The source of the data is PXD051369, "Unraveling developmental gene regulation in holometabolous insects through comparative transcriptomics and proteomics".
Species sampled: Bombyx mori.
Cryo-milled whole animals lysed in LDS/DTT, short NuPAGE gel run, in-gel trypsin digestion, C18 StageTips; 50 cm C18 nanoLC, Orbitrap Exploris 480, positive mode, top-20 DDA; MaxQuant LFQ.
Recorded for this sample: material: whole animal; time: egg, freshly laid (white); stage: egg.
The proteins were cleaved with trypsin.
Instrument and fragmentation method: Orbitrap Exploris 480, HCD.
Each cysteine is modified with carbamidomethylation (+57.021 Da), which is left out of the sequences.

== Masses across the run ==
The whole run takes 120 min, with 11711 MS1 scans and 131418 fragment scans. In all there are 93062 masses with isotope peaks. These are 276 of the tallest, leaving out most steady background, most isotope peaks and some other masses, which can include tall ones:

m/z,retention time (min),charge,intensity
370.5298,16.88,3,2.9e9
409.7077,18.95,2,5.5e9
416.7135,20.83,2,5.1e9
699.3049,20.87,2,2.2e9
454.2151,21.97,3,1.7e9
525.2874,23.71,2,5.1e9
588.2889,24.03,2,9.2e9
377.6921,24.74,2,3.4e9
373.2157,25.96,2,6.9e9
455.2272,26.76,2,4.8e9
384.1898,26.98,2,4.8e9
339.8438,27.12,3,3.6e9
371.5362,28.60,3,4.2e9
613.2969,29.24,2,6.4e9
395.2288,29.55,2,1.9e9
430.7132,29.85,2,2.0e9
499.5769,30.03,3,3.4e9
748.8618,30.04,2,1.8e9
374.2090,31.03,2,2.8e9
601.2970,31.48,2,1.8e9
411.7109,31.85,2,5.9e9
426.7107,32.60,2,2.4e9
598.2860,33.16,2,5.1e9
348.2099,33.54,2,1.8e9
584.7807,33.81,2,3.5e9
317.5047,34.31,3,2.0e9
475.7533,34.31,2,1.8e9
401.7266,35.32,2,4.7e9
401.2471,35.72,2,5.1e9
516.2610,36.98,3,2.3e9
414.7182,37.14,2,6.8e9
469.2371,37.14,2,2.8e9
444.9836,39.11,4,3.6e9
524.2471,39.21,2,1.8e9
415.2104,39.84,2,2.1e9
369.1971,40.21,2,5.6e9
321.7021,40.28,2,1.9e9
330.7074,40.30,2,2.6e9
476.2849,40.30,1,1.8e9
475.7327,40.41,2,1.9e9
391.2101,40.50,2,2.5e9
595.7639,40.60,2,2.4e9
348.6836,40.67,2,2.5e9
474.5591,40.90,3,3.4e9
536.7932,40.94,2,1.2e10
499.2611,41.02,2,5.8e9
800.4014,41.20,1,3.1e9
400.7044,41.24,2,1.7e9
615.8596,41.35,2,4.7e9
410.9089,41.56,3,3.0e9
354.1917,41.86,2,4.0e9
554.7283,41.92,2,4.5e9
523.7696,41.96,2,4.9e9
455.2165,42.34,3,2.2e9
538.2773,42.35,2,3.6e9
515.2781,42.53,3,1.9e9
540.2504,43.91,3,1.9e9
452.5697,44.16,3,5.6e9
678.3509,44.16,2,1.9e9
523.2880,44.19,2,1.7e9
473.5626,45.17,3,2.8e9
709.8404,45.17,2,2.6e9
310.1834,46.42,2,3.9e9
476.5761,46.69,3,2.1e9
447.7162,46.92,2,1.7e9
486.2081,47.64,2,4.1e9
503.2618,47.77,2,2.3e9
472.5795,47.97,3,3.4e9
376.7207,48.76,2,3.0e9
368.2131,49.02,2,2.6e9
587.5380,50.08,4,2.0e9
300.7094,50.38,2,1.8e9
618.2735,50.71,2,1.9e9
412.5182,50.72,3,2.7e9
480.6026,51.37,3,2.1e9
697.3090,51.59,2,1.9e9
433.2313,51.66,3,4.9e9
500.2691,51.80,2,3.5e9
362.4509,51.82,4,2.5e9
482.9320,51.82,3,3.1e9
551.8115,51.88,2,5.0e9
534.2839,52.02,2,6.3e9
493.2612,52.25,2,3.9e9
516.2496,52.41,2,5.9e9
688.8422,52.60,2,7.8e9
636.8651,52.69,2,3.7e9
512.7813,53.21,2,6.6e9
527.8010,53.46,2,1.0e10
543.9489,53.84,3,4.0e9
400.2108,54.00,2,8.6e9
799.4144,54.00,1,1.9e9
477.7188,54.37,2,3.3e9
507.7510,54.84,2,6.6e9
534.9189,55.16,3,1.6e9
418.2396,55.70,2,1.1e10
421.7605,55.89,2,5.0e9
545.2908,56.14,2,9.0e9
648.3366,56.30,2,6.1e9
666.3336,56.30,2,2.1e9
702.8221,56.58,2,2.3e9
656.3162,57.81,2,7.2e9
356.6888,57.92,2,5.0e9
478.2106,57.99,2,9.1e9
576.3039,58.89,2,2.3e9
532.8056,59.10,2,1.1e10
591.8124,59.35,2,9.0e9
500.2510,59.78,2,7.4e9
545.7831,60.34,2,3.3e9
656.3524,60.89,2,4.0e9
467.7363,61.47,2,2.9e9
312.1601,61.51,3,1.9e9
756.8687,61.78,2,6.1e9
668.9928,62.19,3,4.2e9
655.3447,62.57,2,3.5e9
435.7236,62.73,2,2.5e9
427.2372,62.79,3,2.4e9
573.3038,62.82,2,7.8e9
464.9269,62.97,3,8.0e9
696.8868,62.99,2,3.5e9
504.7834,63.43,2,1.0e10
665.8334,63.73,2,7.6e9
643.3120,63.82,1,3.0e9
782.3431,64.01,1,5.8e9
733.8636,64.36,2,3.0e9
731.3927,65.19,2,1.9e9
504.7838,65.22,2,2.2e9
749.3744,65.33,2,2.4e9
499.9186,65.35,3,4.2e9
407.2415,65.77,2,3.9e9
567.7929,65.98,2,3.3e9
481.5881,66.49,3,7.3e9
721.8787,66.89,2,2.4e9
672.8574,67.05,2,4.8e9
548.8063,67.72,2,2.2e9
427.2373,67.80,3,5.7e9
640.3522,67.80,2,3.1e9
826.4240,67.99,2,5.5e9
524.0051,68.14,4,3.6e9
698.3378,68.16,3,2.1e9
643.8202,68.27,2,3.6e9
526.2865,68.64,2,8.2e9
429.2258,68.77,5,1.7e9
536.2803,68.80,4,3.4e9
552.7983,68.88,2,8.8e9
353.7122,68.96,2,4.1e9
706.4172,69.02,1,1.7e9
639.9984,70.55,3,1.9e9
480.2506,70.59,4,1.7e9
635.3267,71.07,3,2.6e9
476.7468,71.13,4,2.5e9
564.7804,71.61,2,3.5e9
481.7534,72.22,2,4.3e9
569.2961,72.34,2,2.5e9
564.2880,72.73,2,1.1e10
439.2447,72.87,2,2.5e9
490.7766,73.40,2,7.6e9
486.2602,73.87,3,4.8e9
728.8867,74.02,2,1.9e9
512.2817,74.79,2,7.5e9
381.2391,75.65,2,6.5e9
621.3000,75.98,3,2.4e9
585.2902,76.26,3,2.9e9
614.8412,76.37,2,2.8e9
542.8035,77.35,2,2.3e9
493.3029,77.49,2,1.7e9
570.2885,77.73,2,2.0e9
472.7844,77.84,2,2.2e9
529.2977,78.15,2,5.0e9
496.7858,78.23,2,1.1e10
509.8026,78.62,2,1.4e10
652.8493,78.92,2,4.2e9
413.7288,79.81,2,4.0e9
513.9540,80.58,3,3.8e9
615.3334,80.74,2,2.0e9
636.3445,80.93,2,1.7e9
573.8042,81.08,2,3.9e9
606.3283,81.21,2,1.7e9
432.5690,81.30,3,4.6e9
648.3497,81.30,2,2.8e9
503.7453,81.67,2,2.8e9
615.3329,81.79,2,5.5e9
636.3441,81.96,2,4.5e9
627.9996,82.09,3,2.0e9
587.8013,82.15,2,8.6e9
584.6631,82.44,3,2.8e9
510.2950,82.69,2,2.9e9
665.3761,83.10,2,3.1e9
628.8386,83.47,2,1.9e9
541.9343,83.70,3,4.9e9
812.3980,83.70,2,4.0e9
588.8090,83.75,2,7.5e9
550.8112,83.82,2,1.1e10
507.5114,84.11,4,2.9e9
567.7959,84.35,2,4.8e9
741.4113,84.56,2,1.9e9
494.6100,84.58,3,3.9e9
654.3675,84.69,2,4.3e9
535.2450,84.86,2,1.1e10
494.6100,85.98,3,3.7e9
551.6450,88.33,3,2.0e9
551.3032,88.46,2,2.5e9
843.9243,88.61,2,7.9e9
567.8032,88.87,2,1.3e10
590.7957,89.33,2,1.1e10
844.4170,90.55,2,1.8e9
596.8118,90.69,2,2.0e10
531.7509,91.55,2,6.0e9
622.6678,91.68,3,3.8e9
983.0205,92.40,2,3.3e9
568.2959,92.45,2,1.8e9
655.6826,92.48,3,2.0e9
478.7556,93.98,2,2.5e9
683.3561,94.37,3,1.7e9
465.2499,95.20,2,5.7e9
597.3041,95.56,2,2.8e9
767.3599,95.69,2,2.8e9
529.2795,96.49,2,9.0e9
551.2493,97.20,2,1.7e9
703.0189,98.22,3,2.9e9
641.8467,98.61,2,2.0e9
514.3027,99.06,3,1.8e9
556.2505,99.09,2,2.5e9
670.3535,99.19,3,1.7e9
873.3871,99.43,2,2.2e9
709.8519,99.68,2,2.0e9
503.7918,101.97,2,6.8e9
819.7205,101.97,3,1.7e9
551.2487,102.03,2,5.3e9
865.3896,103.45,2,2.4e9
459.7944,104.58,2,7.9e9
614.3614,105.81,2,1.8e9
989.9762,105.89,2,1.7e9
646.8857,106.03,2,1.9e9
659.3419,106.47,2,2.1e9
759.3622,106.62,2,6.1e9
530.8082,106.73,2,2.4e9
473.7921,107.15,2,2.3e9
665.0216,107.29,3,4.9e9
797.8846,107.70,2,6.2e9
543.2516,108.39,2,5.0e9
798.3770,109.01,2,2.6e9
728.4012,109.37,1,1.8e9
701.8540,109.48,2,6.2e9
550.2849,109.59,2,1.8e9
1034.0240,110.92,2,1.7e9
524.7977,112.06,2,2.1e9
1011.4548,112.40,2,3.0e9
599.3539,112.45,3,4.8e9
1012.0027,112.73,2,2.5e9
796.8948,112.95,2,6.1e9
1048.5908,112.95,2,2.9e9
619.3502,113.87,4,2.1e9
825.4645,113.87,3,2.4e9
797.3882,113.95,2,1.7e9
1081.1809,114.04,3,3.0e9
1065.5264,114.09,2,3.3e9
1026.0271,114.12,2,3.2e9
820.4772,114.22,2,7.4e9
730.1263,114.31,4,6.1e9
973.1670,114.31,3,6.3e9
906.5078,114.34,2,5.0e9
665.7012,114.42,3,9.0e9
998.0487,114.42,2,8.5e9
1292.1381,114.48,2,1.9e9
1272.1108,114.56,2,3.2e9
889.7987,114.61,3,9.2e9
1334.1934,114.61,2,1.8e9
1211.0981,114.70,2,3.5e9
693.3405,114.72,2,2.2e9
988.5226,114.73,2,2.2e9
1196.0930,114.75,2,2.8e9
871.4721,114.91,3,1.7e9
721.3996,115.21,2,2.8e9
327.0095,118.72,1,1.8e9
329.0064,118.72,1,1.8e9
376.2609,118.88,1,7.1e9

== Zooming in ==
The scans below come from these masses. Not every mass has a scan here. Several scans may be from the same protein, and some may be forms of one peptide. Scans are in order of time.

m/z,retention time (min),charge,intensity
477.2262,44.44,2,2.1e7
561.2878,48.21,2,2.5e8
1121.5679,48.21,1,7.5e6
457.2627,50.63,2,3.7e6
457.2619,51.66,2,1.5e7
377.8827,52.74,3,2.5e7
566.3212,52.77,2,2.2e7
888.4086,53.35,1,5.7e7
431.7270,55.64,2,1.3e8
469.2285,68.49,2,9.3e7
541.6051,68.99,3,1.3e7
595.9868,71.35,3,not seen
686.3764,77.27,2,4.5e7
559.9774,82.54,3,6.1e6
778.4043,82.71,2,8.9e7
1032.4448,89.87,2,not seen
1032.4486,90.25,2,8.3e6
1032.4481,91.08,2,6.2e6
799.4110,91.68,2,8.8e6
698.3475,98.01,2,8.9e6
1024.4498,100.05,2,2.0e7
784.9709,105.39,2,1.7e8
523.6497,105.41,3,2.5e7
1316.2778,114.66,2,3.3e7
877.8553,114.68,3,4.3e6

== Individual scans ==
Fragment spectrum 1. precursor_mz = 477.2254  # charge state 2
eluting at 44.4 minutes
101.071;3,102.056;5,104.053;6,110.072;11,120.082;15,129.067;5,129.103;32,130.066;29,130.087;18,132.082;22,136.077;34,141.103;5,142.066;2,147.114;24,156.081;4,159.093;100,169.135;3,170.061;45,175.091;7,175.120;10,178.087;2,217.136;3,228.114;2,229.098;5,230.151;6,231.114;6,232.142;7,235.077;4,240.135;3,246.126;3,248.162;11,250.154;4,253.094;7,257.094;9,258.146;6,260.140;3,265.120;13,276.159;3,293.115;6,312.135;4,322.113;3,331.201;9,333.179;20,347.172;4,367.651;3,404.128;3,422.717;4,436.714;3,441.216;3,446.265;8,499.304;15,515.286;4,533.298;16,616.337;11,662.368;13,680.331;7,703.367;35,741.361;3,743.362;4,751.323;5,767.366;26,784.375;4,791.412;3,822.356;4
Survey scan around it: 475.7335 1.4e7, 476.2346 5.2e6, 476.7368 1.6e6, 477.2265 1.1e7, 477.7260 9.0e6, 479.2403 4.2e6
Interpreted peaks: {"immonium E": 102.056, "immonium M": 104.053, "y1-H2O": 129.103, "y1-NH3": 130.087, "y1": 147.114, "immonium W": 159.093, "a2": 246.126, "y2-H2O": 258.146, "y2": 276.159, "y3": 333.179, "y4": 446.265, "y5-H2O": 515.286, "y5": 533.298, "y6-CH4SO": 616.337, "y6": 680.331, "y7-CH4SO": 703.367, "y7": 767.366}
Peptide: WSM[+15.9949]SLGEK
Chance of being right: 0.99

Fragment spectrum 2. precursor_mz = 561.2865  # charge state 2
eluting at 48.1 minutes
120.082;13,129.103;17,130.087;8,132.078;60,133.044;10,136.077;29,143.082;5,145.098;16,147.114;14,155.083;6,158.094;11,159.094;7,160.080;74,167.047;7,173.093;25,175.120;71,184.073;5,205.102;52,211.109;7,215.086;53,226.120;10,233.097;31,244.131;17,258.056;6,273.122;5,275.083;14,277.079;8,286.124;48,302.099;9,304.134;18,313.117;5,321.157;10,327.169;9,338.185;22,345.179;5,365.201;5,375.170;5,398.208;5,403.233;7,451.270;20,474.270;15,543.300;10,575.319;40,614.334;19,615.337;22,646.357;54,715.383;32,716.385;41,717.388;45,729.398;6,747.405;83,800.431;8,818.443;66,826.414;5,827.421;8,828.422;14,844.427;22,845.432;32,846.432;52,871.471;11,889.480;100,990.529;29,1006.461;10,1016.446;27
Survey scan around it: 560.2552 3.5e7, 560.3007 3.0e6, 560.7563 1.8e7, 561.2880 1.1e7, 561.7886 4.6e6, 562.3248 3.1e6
Interpreted peaks: {"internal-AA": 143.082, "internal-TA-CO": 145.098, "internal-TA-H2O": 155.083, "y1-NH3": 158.094, "internal-TA": 173.093, "y1": 175.120, "a2": 205.102, "b2-H2O": 215.086, "internal-TAA-H2O": 226.120, "b2": 233.097, "internal-TAA": 244.131, "y2-NH3": 273.122, "b3-H2O": 286.124, "b3": 304.134, "internal-TAAT": 345.179, "y7-H2O 2+": 365.201, "b4": 375.170, "y3": 403.233, "y4": 474.270, "y5": 575.319, "y6": 646.357, "y7-H2O": 729.398, "y7": 747.405, "y8-H2O": 800.431, "y8": 818.443, "y9-H2O": 871.471, "y9": 889.480, "y10": 990.529}
Peptide: MTAATATALDR
Chance of being right: 0.99
Apparently also in the isolation window: NCETYIYR [z=2] - b2 275.083, y2 338.185, y3 451.270, y4 614.334, y5 715.383, y6 844.427

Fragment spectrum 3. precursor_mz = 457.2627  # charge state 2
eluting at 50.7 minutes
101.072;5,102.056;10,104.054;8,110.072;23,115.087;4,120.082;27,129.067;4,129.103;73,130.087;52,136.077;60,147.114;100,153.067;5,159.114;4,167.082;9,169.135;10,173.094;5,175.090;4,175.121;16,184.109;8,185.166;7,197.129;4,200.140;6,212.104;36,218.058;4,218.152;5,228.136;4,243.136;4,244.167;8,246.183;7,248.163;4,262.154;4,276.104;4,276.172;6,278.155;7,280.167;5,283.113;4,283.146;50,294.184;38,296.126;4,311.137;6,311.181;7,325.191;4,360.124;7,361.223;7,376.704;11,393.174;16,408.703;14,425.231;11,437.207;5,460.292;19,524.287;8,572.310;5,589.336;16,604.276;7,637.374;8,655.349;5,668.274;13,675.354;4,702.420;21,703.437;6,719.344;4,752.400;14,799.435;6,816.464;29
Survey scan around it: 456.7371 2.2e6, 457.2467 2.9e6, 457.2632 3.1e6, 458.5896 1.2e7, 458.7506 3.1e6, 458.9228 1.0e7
Interpreted peaks: {"immonium E": 102.056, "y1": 175.121, "a2": 184.109, "b2": 212.104, "y2": 262.154, "b3": 325.191, "y3": 361.223, "b4-NH3": 437.207, "y4": 460.292, "y5-NH3": 572.310, "y5": 589.336, "y6": 702.420, "y7-NH3": 799.435, "y7": 816.464}
Peptide: PNLEVVSR
Chance of being right: 0.99

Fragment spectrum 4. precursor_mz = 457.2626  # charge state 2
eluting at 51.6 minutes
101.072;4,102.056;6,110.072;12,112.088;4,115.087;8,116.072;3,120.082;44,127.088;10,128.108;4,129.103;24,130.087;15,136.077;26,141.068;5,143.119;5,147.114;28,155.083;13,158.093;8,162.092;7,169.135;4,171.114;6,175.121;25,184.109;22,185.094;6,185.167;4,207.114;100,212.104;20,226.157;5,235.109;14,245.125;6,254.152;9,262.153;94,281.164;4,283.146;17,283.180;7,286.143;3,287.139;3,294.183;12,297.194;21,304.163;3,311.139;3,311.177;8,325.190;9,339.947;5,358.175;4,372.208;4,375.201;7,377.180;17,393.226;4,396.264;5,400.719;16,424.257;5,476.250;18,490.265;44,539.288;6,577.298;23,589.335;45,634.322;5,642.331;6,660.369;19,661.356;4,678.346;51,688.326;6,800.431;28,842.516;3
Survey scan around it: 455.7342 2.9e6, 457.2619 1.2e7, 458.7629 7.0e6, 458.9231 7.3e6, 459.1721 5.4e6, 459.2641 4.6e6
Interpreted peaks: {"immonium R-NH3": 112.088, "a2": 143.119, "y1-NH3": 158.093, "b2": 171.114, "y1": 175.121, "internal-GT[-18.0106]A": 212.104, "a3": 226.157, "y2-NH3": 245.125, "b3": 254.152, "y2": 262.153, "a4": 297.194, "b4": 325.190, "y7 2+": 372.208, "y3": 377.180, "a5": 396.264, "y8 2+": 400.719, "b5": 424.257, "y4": 490.265, "y5": 589.335, "y6": 660.369, "y8": 800.431}
Peptide: LGT[-18.0106]AVLDSR
Chance of being right: 0.90

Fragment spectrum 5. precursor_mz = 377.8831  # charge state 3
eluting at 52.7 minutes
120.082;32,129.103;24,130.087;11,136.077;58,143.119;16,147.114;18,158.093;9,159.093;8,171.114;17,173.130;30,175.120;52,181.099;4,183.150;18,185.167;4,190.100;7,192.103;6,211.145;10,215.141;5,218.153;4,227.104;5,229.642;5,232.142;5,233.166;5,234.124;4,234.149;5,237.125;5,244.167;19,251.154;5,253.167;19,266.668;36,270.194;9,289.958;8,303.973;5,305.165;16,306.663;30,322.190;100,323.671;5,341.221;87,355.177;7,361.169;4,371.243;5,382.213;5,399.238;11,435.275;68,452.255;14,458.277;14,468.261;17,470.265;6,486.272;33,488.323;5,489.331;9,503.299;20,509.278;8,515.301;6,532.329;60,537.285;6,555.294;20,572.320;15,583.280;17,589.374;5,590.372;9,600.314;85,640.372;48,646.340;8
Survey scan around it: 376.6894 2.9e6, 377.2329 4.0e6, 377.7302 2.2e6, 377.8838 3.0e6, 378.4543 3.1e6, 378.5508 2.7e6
Interpreted peaks: {"immonium F": 120.082, "y1-NH3": 158.093, "y1": 175.120, "internal-PL-CO": 183.150, "internal-PL": 211.145, "b2-NH3": 253.167, "y4 2+": 266.668, "b2": 270.194, "y2-NH3": 305.165, "y2": 322.190, "a3": 371.243, "b3-NH3": 382.213, "b3": 399.238, "y3": 435.275, "a4": 458.277, "b4-H2O": 468.261, "b4": 486.272, "y4-NH3": 515.301, "y4": 532.329, "a5": 572.320, "b5": 600.314}
Peptide: IRESNPLFR
Chance of being right: 0.99

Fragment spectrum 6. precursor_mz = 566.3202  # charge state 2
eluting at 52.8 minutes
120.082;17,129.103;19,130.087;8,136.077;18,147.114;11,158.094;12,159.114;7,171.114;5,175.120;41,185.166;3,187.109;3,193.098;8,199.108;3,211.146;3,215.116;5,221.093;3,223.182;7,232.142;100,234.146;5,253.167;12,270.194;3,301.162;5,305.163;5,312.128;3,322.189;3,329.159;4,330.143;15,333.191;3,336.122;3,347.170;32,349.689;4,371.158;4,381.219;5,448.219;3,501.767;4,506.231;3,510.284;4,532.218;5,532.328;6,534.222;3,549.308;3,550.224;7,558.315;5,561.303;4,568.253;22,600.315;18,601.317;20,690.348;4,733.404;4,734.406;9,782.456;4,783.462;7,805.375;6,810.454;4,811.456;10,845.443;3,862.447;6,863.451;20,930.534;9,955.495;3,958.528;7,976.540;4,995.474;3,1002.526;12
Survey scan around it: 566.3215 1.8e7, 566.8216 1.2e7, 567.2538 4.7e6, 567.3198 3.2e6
The same neutral mass as scan 5, at another charge and at about the same time. Shared peaks include scan 5's b2, b5, y1, y2 and y4.
Interpreted peaks: {"immonium F": 120.082, "y1-NH3": 158.094, "y1": 175.120, "b2-NH3": 253.167, "b2": 270.194, "y2-NH3": 305.163, "y2": 322.189, "y4": 532.328, "b5": 600.315, "y6": 733.404, "a7": 782.456, "b7": 810.454, "y7": 862.447}
Peptide: IRESNPLFR
Chance of being right: 0.98

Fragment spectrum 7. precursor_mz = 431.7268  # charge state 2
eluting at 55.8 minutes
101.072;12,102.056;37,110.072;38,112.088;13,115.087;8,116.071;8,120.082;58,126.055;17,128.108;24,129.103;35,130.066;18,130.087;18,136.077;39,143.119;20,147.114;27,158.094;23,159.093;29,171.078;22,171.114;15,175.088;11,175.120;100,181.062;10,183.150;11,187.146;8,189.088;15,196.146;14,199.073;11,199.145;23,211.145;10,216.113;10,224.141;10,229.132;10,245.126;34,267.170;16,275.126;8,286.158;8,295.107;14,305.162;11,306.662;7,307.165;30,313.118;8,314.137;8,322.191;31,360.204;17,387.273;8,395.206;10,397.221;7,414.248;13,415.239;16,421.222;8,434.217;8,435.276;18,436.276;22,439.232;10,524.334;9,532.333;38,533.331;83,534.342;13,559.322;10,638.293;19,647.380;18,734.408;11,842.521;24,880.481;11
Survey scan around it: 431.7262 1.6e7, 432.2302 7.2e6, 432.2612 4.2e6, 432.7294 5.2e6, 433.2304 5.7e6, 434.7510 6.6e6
Compared with scan 6, this peptide measures about 269.19 Da lighter. The peaks in common include scan 6's y1, y2 and y4.
Interpreted peaks: {"a1": 102.056, "immonium R-NH3": 112.088, "immonium F": 120.082, "y1-NH3": 158.094, "y1": 175.120, "a2": 189.088, "b2-H2O": 199.073, "y2-NH3": 305.162, "b3-H2O": 313.118, "y2": 322.191, "y3": 435.276, "y4": 532.333}
Peptide: ESNPLFR
Chance of being right: 0.90

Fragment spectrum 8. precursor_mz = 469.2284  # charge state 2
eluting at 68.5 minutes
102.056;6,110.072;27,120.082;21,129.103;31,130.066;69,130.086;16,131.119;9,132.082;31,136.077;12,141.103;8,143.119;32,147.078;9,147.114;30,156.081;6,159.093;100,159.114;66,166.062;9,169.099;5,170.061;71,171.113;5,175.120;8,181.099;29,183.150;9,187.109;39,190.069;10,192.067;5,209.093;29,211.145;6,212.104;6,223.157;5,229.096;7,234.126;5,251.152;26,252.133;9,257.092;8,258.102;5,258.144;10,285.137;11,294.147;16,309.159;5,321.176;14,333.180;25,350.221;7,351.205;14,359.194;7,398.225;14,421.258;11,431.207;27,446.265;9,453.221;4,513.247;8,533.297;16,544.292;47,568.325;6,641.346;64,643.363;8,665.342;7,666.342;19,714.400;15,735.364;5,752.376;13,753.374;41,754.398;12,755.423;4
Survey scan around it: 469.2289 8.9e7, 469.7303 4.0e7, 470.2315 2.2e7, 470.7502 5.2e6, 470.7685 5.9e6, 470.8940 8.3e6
Against scan 1, this peptide measures about 15.99 Da lighter. Shared peaks include scan 1's y1, y3, y4 and y5.
Interpreted peaks: {"immonium E": 102.056, "y1-H2O": 129.103, "y1-NH3": 130.086, "y1": 147.114, "immonium W": 159.093, "y2-H2O": 258.144, "y3": 333.180, "y4": 446.265, "y5": 533.297}
Peptide: WSMSLGEK
Chance of being right: 0.98

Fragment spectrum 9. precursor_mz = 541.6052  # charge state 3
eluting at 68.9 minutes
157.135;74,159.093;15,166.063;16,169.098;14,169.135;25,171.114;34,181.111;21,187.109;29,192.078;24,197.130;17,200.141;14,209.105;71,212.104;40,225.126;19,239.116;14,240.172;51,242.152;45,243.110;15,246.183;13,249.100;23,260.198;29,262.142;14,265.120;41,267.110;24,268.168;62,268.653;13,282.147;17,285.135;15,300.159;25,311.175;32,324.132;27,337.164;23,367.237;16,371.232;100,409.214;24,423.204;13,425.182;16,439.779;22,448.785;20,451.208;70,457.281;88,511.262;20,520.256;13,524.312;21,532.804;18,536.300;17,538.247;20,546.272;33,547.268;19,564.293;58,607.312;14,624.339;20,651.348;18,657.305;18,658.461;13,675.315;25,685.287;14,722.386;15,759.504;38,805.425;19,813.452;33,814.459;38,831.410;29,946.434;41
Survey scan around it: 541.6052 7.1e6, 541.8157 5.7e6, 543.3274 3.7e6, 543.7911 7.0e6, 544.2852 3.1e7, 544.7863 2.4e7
Interpreted peaks: {"a2": 181.111, "b2": 209.105, "y2": 262.142, "b3": 337.164, "y3": 409.214, "internal-GVEH": 423.204, "b4": 451.208, "a5": 536.300, "y4": 546.272, "b5-NH3": 547.268, "b5": 564.293, "y5-H2O": 657.305, "y5": 675.315, "y7": 831.410, "y8": 946.434}
Peptide: AHQNLLDGVEHFDK
Chance of being right: 0.99
Apparently also in the isolation window: DAHTLIATLK [z=2] - y2 260.198, b3 324.132, b4 425.182, b6 651.348, b7 722.386, y7 759.504

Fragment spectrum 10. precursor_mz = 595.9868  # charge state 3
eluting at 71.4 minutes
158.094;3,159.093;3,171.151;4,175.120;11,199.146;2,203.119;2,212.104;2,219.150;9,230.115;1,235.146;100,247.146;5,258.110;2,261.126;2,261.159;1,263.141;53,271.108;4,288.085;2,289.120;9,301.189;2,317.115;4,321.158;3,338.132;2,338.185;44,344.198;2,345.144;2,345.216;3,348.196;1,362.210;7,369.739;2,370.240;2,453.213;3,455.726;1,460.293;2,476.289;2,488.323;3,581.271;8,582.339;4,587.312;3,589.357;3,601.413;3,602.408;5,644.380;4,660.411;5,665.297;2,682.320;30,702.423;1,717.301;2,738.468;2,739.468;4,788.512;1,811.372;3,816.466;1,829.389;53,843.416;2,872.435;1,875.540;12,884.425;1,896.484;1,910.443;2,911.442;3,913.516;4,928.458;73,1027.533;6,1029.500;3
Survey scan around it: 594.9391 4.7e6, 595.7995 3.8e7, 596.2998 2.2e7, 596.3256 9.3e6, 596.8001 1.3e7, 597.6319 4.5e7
Interpreted peaks: {"y1-NH3": 158.094, "y1": 175.120, "y3-NH3": 344.198, "y4": 460.293, "y6": 702.423, "y7": 816.466, "b8": 872.435, "y8-NH3": 896.484, "y8": 913.516, "y9-NH3": 1027.533}
Peptide: TKTNQPAMPNLEVVSR with an M+1 precursor
Chance of being right: 0.65

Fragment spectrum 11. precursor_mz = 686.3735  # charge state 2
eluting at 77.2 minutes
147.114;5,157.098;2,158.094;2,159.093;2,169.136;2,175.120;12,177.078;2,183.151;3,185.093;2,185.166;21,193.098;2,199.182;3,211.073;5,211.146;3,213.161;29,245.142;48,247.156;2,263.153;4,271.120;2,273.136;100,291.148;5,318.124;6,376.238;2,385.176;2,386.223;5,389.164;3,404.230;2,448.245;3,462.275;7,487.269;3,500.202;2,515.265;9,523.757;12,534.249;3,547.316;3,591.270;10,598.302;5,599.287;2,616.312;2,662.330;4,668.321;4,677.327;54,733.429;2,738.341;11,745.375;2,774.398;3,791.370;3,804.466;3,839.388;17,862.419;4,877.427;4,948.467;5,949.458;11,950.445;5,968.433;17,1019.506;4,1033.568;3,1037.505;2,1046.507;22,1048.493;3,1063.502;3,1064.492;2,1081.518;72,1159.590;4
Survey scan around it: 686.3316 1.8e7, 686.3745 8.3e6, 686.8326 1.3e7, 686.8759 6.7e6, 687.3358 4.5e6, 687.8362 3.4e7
Interpreted peaks: {"y1": 147.114, "a2": 185.166, "b2": 213.161, "y4": 448.245, "y10 2+": 523.757, "y5": 547.316, "y6": 662.330, "y7": 791.370, "y8": 862.419, "y9": 949.458, "y10": 1046.507, "y11": 1159.590}
Peptide: IVLPSAEDVATEK
Chance of being right: 0.99

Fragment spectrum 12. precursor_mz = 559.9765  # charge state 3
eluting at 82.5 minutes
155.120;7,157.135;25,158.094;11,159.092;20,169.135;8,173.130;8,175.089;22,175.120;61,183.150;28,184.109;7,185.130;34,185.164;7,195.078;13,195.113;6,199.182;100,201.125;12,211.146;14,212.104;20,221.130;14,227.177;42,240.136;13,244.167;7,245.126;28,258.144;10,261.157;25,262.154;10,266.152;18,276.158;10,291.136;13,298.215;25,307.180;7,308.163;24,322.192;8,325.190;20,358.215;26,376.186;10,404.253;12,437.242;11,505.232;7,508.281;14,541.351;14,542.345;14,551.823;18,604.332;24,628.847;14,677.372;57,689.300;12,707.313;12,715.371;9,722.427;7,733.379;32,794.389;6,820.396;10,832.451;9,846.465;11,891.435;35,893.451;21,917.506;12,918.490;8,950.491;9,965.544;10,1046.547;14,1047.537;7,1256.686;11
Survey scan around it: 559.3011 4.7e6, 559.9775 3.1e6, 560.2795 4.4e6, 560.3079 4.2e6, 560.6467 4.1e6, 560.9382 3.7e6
Interpreted peaks: {"a2": 184.109, "b2-NH3": 195.078, "b2": 212.104, "y2-H2O": 258.144, "y2": 276.158, "b3-H2O": 307.180, "b3-NH3": 308.163, "b3": 325.190, "y3": 404.253, "internal-PPIE": 437.242, "internal-PPIEA": 508.281, "y5": 604.332, "y11 2+": 628.847, "y12 2+": 677.372, "y6-H2O": 715.371, "y6": 733.379, "y7": 846.465, "y8": 917.506, "y9": 1046.547, "y11": 1256.686}
Peptide: NPLPPIEAIEAEKEK
Chance of being right: 0.99

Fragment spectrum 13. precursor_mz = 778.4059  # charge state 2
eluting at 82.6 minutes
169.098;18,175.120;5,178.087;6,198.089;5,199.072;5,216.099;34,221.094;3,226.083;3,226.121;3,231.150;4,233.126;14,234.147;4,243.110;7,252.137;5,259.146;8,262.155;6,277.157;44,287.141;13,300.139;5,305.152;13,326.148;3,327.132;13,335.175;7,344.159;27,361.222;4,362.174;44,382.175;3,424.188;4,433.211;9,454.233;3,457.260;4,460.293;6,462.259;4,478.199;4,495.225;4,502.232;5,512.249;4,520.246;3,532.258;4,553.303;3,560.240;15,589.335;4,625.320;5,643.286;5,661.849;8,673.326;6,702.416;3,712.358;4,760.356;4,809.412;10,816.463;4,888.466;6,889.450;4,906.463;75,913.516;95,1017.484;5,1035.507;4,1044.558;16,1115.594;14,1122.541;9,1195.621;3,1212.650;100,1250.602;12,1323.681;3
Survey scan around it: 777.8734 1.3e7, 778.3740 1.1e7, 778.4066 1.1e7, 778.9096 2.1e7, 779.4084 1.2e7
Against scan 3, the neutral mass is about 642.29 Da heavier. Shared peaks include scan 3's y1, y2, y3, y4, y5, y6 and y7.
Interpreted peaks: {"internal-PA": 169.098, "y1": 175.120, "b2-H2O": 198.089, "b2-NH3": 199.072, "b2": 216.099, "internal-QP": 226.121, "internal-NQ": 243.110, "y2": 262.155, "internal-PAM": 300.139, "b3-H2O": 326.148, "b3-NH3": 327.132, "b3": 344.159, "y3": 361.222, "b4-NH3": 424.188, "internal-PNLE": 454.233, "y8 2+": 457.260, "y4": 460.293, "b5-NH3": 495.225, "b5": 512.249, "internal-PNLEV": 553.303, "y5": 589.335, "b6": 643.286, "y12-H2O 2+": 661.849, "y6": 702.416, "y7": 816.463, "y8": 913.516, "y9": 1044.558, "y10": 1115.594, "y11-NH3": 1195.621, "y11": 1212.650, "y12-NH3": 1323.681}
Peptide: TNQPAMPNLEVVSR
Chance of being right: 0.99

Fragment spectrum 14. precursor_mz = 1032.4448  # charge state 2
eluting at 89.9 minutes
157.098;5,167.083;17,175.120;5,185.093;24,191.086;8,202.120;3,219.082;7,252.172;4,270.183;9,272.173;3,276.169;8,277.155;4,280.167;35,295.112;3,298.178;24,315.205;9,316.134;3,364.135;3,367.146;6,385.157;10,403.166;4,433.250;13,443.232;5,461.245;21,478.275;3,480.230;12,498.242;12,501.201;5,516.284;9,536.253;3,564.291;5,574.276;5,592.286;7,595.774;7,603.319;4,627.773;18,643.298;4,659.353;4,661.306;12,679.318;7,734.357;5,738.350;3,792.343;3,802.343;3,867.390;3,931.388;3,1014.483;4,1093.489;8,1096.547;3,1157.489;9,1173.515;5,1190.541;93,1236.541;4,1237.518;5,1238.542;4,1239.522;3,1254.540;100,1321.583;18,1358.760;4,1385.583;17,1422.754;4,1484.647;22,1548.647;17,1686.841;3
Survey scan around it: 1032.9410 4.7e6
Interpreted peaks: {"y1": 175.120, "a2": 191.086, "b2": 219.082, "y2": 276.169, "internal-PSI-H2O": 280.167, "internal-PSI": 298.178, "b3": 316.134, "b4-H2O": 385.157, "b4": 403.166, "internal-PSIY": 461.245, "b5-H2O": 498.242, "internal-PSIYM": 592.286, "y10-CH4SO 2+": 595.774, "y10 2+": 627.773, "b6-H2O": 661.306, "b6": 679.318, "y6-CH4SO": 738.350, "b7-H2O": 792.343, "y6": 802.343, "y7-CH4SO": 867.390, "y7": 931.388, "y9-CH4SO": 1093.489, "y9": 1157.489, "y10-CH4SO": 1190.541, "y10-NH3": 1237.518, "y10": 1254.540, "y11-CH4SO": 1321.583, "y11": 1385.583, "y12-CH4SO": 1484.647, "y12": 1548.647}
Peptide: SMPSIYMPPEEM[+15.9949]YSETR
Chance of being right: 0.99

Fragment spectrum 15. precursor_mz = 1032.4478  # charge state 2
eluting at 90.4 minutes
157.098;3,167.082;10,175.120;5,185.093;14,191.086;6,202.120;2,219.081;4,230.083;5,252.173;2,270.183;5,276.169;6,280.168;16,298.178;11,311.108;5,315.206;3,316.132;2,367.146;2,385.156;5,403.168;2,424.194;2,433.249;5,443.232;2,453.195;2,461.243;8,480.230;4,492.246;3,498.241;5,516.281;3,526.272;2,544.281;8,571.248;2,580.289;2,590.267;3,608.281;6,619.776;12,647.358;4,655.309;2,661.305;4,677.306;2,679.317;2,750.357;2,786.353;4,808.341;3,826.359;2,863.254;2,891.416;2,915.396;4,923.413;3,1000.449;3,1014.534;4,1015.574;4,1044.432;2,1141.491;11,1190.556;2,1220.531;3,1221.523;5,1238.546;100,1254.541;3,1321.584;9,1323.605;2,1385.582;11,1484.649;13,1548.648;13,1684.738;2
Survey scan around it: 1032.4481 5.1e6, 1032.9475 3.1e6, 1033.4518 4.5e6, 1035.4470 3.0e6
The same precursor as scan 14. A modification may sit on another residue here, which would move the fragments between the two sites. The peaks in common include scan 14's b2, b3, b4, b6, y1, y2, y11 and y12.
Interpreted peaks: {"internal-PS-CO": 157.098, "internal-PS-H2O": 167.082, "y1": 175.120, "internal-PS": 185.093, "a2": 191.086, "b2": 219.081, "y2": 276.169, "internal-PSI-H2O": 280.168, "internal-PSI": 298.178, "internal-YM[+15.9949]": 311.108, "b3": 316.132, "b4-H2O": 385.156, "b4": 403.168, "internal-IYM[+15.9949]": 424.194, "internal-PSIY": 461.243, "y4": 492.246, "b5-H2O": 498.241, "y9 2+": 571.248, "internal-PSIYM[+15.9949]": 608.281, "y10 2+": 619.776, "y5": 655.309, "b6-H2O": 661.305, "b6": 679.317, "y6": 786.353, "b7-H2O": 808.341, "b7": 826.359, "y7": 915.396, "b8": 923.413, "p-CH4SO 2+": 1000.449, "y8": 1044.432, "y9": 1141.491, "y10-H2O": 1220.531, "y10-NH3": 1221.523, "y10": 1238.546, "y11-CH4SO": 1321.584, "y11": 1385.582, "y12-CH4SO": 1484.649, "y12": 1548.648}
Peptide: SMPSIYM[+15.9949]PPEEMYSETR
Chance of being right: 0.99

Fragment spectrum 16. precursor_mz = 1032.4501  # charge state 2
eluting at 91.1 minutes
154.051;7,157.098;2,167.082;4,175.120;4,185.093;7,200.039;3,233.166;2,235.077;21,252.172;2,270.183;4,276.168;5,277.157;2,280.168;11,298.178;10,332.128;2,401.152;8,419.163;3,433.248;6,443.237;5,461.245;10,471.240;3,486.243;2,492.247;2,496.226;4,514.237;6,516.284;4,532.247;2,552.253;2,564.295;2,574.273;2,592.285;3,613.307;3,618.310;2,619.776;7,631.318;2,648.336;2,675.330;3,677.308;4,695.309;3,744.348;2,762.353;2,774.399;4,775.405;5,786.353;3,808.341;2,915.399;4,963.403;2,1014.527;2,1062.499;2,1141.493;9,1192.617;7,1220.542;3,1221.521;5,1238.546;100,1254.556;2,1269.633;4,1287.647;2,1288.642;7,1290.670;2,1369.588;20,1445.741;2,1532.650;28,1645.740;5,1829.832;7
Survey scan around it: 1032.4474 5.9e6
The same precursor as scan 15. A modification may sit on another residue here, which would move the fragments between the two sites. Recurring here: scan 15's y1, y2, y4, y6, y7, y9, y10 and y10 2+.
Interpreted peaks: {"internal-PS-CO": 157.098, "internal-PS-H2O": 167.082, "y1": 175.120, "internal-PS": 185.093, "b2": 235.077, "y2": 276.168, "internal-IY": 277.157, "internal-PSI-H2O": 280.168, "internal-PSI": 298.178, "b3": 332.128, "b4-H2O": 401.152, "b4": 419.163, "internal-PSIY": 461.245, "y4": 492.247, "b5-H2O": 514.237, "b5": 532.247, "internal-PSIYM": 592.285, "y10 2+": 619.776, "b6-CH4SO": 631.318, "b6-H2O": 677.308, "b6": 695.309, "b7-CH4SO": 762.353, "y6": 786.353, "b7-H2O": 808.341, "y7": 915.399, "y9": 1141.493, "y10-H2O": 1220.542, "y10-NH3": 1221.521, "y10": 1238.546, "y11": 1369.588, "y12": 1532.650, "y13": 1645.740, "y15": 1829.832}
Peptide: SM[+15.9949]PSIYMPPEEMYSETR
Chance of being right: 0.99

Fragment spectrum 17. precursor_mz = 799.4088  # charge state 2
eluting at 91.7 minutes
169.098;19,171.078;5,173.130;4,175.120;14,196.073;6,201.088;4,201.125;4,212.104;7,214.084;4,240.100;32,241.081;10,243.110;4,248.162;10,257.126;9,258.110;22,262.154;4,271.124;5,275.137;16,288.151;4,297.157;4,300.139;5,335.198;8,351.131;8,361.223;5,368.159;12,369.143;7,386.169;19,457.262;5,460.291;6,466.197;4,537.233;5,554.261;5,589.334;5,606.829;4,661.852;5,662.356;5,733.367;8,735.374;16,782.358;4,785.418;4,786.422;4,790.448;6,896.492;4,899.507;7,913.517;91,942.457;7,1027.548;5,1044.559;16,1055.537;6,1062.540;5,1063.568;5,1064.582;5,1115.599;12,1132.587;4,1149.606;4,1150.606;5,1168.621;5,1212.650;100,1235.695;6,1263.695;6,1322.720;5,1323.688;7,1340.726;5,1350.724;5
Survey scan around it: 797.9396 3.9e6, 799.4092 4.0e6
Compared with scan 13, the neutral mass is about 42.01 Da heavier. The peaks in common include that scan's y3, y4, y5, y8, y8 2+, y9, y10 and y11. Shifted by that mass: scan 13's b2 to 258.110, b3 to 386.169, b5 to 554.261.
Interpreted peaks: {"internal-PA": 169.098, "y1": 175.120, "internal-PN": 212.104, "b2-H2O": 240.100, "b2-NH3": 241.081, "internal-NQ": 243.110, "b2": 258.110, "y2": 262.154, "internal-QPA": 297.157, "internal-PAM": 300.139, "y3": 361.223, "b3-H2O": 368.159, "b3-NH3": 369.143, "b3": 386.169, "y8 2+": 457.262, "y4": 460.291, "b4-NH3": 466.197, "b5-NH3": 537.233, "b5": 554.261, "y5": 589.334, "y11 2+": 606.829, "y12-H2O 2+": 661.852, "y12-H2O 2+ isotope": 662.356, "b7": 782.358, "y8-NH3": 896.492, "y8": 913.517, "y9": 1044.559, "y10": 1115.599, "y11": 1212.650, "y12-NH3": 1323.688}
Peptide: [+42.0106]-TNQPAMPNLEVVSR
Chance of being right: 0.55

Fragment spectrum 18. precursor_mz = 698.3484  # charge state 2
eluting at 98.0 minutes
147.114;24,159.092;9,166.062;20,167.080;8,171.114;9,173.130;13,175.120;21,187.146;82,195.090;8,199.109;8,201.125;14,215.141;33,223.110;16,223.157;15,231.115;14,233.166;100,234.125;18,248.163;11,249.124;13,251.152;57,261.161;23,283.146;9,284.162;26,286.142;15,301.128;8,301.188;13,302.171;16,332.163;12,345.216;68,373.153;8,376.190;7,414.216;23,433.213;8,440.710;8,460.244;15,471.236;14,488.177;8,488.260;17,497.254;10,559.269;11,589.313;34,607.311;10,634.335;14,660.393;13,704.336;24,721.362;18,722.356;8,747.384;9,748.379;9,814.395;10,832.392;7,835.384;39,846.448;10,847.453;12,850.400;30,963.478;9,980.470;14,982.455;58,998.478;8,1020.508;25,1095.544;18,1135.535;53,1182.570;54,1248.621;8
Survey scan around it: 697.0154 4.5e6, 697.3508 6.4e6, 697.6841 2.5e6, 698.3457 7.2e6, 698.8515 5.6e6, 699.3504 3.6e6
Interpreted peaks: {"y1": 147.114, "a2": 233.166, "y2": 248.163, "b2": 261.161, "internal-LN[+0.9840]G": 286.142, "y3": 345.216, "b3": 376.190, "b4": 433.213, "y4": 460.244, "y10-H2O 2+": 559.269, "y5": 607.311, "y6-NH3": 704.336, "y6": 721.362, "y7-H2O": 832.392, "y7": 850.400, "y8": 963.478, "y9": 1020.508, "y10": 1135.535, "y11": 1248.621}
Peptide: FLN[+0.9840]GIENFDPTK
Chance of being right: 0.99

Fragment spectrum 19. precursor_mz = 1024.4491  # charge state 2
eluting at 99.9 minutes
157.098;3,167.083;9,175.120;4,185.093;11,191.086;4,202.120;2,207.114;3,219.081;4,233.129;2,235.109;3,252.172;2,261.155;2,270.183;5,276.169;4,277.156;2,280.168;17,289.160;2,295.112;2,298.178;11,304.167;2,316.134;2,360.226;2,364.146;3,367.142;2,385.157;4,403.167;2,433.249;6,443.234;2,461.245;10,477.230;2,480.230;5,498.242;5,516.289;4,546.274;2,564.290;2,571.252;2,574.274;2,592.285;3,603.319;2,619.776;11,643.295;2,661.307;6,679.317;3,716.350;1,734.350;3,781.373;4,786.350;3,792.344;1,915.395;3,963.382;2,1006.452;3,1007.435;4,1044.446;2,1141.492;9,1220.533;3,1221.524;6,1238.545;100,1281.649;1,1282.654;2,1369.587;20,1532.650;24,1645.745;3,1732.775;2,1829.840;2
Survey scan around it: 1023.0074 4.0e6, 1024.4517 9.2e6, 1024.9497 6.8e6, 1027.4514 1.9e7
Compared with scan 14, the neutral mass is about 15.99 Da lighter. The peaks in common include that scan's b2, b3, b4, b6, y1 and y2. Shifted by that mass, divided by the ion's charge: scan 14's y6 to 786.350, y7 to 915.395, y9 to 1141.492, y10 to 1238.545, y10 2+ to 619.776.
Interpreted peaks: {"internal-PS-CO": 157.098, "internal-PS-H2O": 167.083, "y1": 175.120, "internal-PS": 185.093, "a2": 191.086, "b2": 219.081, "y2": 276.169, "internal-IY": 277.156, "internal-PSI-H2O": 280.168, "internal-YM": 295.112, "internal-PSI": 298.178, "b3": 316.134, "b4-H2O": 385.157, "b4": 403.167, "internal-PSIY": 461.245, "b5-H2O": 498.242, "y9 2+": 571.252, "internal-PSIYM": 592.285, "y10 2+": 619.776, "b6-H2O": 661.307, "b6": 679.317, "y6": 786.350, "b7-H2O": 792.344, "y7": 915.395, "y8": 1044.446, "y9": 1141.492, "y10-H2O": 1220.533, "y10-NH3": 1221.524, "y10": 1238.545, "y11": 1369.587, "y12": 1532.650, "y13": 1645.745, "y14": 1732.775}
Peptide: SMPSIYMPPEEMYSETR
Chance of being right: 0.99

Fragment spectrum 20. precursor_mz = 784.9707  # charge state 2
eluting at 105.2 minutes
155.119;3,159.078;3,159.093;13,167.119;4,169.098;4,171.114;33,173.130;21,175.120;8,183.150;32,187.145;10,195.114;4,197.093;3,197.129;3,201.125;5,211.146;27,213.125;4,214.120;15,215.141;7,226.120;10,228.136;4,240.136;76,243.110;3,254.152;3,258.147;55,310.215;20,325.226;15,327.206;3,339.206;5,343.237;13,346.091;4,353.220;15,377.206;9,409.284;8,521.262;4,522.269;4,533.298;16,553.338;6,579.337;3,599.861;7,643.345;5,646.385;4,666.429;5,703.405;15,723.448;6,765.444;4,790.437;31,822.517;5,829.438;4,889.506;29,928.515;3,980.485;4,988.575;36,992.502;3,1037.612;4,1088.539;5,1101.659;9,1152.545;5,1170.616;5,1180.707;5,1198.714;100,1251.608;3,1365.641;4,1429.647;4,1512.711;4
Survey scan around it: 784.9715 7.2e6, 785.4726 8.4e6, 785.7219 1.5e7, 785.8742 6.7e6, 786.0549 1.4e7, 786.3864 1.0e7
Interpreted peaks: {"internal-AS": 159.078, "b2": 171.114, "internal-SI-CO": 173.130, "internal-IP-CO": 183.150, "internal-SI": 201.125, "internal-IP": 211.146, "internal-GIG": 228.136, "b3-H2O": 240.136, "b3": 258.147, "internal-PIV": 310.215, "b4-H2O": 353.220, "y3": 377.206, "internal-PIVV": 409.284, "y5": 533.298, "internal-PIVVSG": 553.338, "y12 2+": 599.861, "y6": 646.385, "y7": 703.405, "y8": 790.437, "y9": 889.506, "y10": 988.575, "y11": 1101.659, "y12-H2O": 1180.707, "y12": 1198.714}
Peptide: VASIPIVVSGIGVTEK
Chance of being right: 0.99
Apparently also in the isolation window: VNLNPQLFNYCYSVALM[+15.9949]HR [z=3] - y1 175.120, b2 214.120, b3 327.206, y7 829.438, y8 992.502, y9 1152.545, y11 1429.647

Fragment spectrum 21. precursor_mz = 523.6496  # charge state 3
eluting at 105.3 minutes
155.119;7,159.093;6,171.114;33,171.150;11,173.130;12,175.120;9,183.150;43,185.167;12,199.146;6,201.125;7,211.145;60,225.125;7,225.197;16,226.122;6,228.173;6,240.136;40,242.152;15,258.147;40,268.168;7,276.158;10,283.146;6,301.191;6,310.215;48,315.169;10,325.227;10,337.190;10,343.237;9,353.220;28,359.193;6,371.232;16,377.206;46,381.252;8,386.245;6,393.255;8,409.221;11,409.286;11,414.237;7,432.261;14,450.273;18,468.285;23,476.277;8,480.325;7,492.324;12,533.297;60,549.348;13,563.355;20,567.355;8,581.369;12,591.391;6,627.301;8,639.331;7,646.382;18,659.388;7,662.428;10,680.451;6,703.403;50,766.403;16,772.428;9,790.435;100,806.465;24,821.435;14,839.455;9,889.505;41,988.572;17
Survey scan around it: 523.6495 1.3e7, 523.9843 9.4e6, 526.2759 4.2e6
The same neutral mass as scan 20, at another charge and at about the same time. Recurring here: scan 20's b3, y3, y5, y6, y7, y8, y9 and y10.
Interpreted peaks: {"b2": 171.114, "internal-VV-CO": 171.150, "internal-SI-CO": 173.130, "internal-IP-CO": 183.150, "internal-VV": 199.146, "internal-SI": 201.125, "internal-IP": 211.145, "b3-H2O": 240.136, "b3": 258.147, "y2": 276.158, "internal-PIV": 310.215, "internal-SGIG": 315.169, "a4": 343.237, "b4-H2O": 353.220, "y3-H2O": 359.193, "b4": 371.232, "y3": 377.206, "internal-PIVV": 409.286, "b5-H2O": 450.273, "b5": 468.285, "y4": 476.277, "y5": 533.297, "b6-H2O": 563.355, "b6": 581.369, "y6": 646.382, "b7-H2O": 662.428, "y7": 703.403, "y8-H2O": 772.428, "y8": 790.435, "y9": 889.505, "y10": 988.572}
Peptide: VASIPIVVSGIGVTEK
Chance of being right: 0.99

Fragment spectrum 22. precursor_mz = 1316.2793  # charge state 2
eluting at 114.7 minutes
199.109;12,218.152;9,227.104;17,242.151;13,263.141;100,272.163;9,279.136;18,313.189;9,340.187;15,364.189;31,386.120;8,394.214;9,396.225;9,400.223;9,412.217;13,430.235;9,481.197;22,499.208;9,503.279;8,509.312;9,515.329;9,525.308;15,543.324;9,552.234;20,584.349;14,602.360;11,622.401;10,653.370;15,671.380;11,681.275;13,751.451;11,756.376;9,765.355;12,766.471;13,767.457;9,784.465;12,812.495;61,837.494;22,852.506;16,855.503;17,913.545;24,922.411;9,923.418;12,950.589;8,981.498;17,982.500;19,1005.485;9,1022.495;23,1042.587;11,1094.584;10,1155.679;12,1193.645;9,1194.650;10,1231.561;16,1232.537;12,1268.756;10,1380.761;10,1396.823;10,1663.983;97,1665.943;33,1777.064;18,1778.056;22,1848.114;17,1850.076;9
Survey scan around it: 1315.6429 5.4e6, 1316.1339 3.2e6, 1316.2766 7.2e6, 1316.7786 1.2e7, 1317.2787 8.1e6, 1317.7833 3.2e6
Interpreted peaks: {"b3": 272.163, "internal-QLA": 313.189, "internal-TGIQ": 400.223, "b5-H2O": 412.217, "b5": 430.235, "internal-PAVQL": 509.312, "a6": 515.329, "b6-H2O": 525.308, "b6": 543.324, "y5-H2O": 584.349, "y5": 602.360, "internal-PAVQLL": 622.401, "b7-H2O": 653.370, "b7": 671.380, "b8": 784.465, "y7": 812.495, "b9-H2O": 837.494, "b9": 855.503, "y8": 913.545, "b10-H2O": 950.589, "y9": 1042.587, "y10": 1155.679, "y11": 1268.756, "y12": 1396.823, "y15": 1663.983, "y16": 1777.064, "y16 isotope": 1778.056, "y17": 1848.114}
Peptide: SLATGIQLALPAVQLLETPIVQLDK
Chance of being right: 0.99

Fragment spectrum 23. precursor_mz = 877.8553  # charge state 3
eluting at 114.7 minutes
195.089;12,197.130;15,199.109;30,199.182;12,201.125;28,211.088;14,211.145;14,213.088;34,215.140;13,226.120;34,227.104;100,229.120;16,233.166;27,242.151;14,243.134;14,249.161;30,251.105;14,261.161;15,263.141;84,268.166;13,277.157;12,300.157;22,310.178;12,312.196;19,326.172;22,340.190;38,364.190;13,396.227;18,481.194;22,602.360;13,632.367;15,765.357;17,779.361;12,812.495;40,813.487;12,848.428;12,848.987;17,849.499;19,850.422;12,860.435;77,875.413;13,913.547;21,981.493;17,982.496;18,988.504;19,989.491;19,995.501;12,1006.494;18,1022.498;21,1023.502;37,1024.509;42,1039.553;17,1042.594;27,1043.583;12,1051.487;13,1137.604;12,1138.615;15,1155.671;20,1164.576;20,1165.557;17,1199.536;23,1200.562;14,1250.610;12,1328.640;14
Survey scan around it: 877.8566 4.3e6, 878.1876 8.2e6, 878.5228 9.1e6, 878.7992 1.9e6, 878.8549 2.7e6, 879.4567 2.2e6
The same neutral mass as scan 22, at another charge and at about the same time. Recurring here: scan 22's y5, y7, y8, y9 and y10.
Interpreted peaks: {"b2": 201.125, "y5": 602.360, "y7": 812.495, "y8": 913.547, "y9": 1042.594, "y10": 1155.671}
Peptide: SLATGIQLALPAVQLLETPIVQLDK
Chance of being right: 0.90

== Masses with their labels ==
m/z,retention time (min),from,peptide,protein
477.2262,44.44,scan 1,WSM[+15.9949]SLGEK,Perilipin (Q2F665)
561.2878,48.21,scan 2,MTAATATALDR,Perilipin (Q2F665)
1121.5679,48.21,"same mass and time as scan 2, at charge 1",MTAATATALDR,Perilipin (Q2F665)
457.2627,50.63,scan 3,PNLEVVSR,Perilipin (Q2F665)
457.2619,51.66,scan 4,LGT[-18.0106]AVLDSR,Perilipin (Q2F665)
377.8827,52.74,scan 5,IRESNPLFR,Perilipin (Q2F665)
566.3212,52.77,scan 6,IRESNPLFR,Perilipin (Q2F665)
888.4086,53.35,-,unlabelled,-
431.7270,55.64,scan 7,ESNPLFR,Perilipin (Q2F665)
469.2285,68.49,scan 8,WSMSLGEK,Perilipin (Q2F665)
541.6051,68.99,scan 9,AHQNLLDGVEHFDK,Thymosin isoform 1 (Q1HPK5)
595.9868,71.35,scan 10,TKTNQPAMPNLEVVSR with an M+1 precursor (uncertain),"Perilipin (Q2F665), if the peptide is right"
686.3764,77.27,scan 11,IVLPSAEDVATEK,Thymosin isoform 1 (Q1HPK5)
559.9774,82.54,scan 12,NPLPPIEAIEAEKEK,Thymosin isoform 1 (Q1HPK5)
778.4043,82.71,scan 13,TNQPAMPNLEVVSR,Perilipin (Q2F665)
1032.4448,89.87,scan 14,SMPSIYMPPEEM[+15.9949]YSETR,Perilipin (Q2F665)
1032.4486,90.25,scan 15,SMPSIYM[+15.9949]PPEEMYSETR,Perilipin (Q2F665)
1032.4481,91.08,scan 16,SM[+15.9949]PSIYMPPEEMYSETR,Perilipin (Q2F665)
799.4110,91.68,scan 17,[+42.0106]-TNQPAMPNLEVVSR (uncertain),"Perilipin (Q2F665), if the peptide is right"
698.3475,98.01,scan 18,FLN[+0.9840]GIENFDPTK,Thymosin isoform 1 (Q1HPK5)
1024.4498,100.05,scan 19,SMPSIYMPPEEMYSETR,Perilipin (Q2F665)
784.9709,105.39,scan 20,VASIPIVVSGIGVTEK,Perilipin (Q2F665)
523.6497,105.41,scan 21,VASIPIVVSGIGVTEK,Perilipin (Q2F665)
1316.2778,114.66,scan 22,SLATGIQLALPAVQLLETPIVQLDK,Perilipin (Q2F665)
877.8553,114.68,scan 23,SLATGIQLALPAVQLLETPIVQLDK,Perilipin (Q2F665)

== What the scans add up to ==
- Scans 1, 2, 3, 4, 5, 6, 7, 8, 13, 14, 15, 16, 19, 20, 21, 22 and 23: 10 peptides of Perilipin (692833, Q2F665). These scans cover residues 4-33, 38-79, 91-107 and 120-139 of its 373 residues. Scans 10 and 17 may belong here too.
- Scans 9, 11, 12 and 18: 4 peptides of Thymosin isoform 1 (733028, Q1HPK5). These scans cover residues 42-54, 93-106, 118-132 and 135-146 of its 170 residues.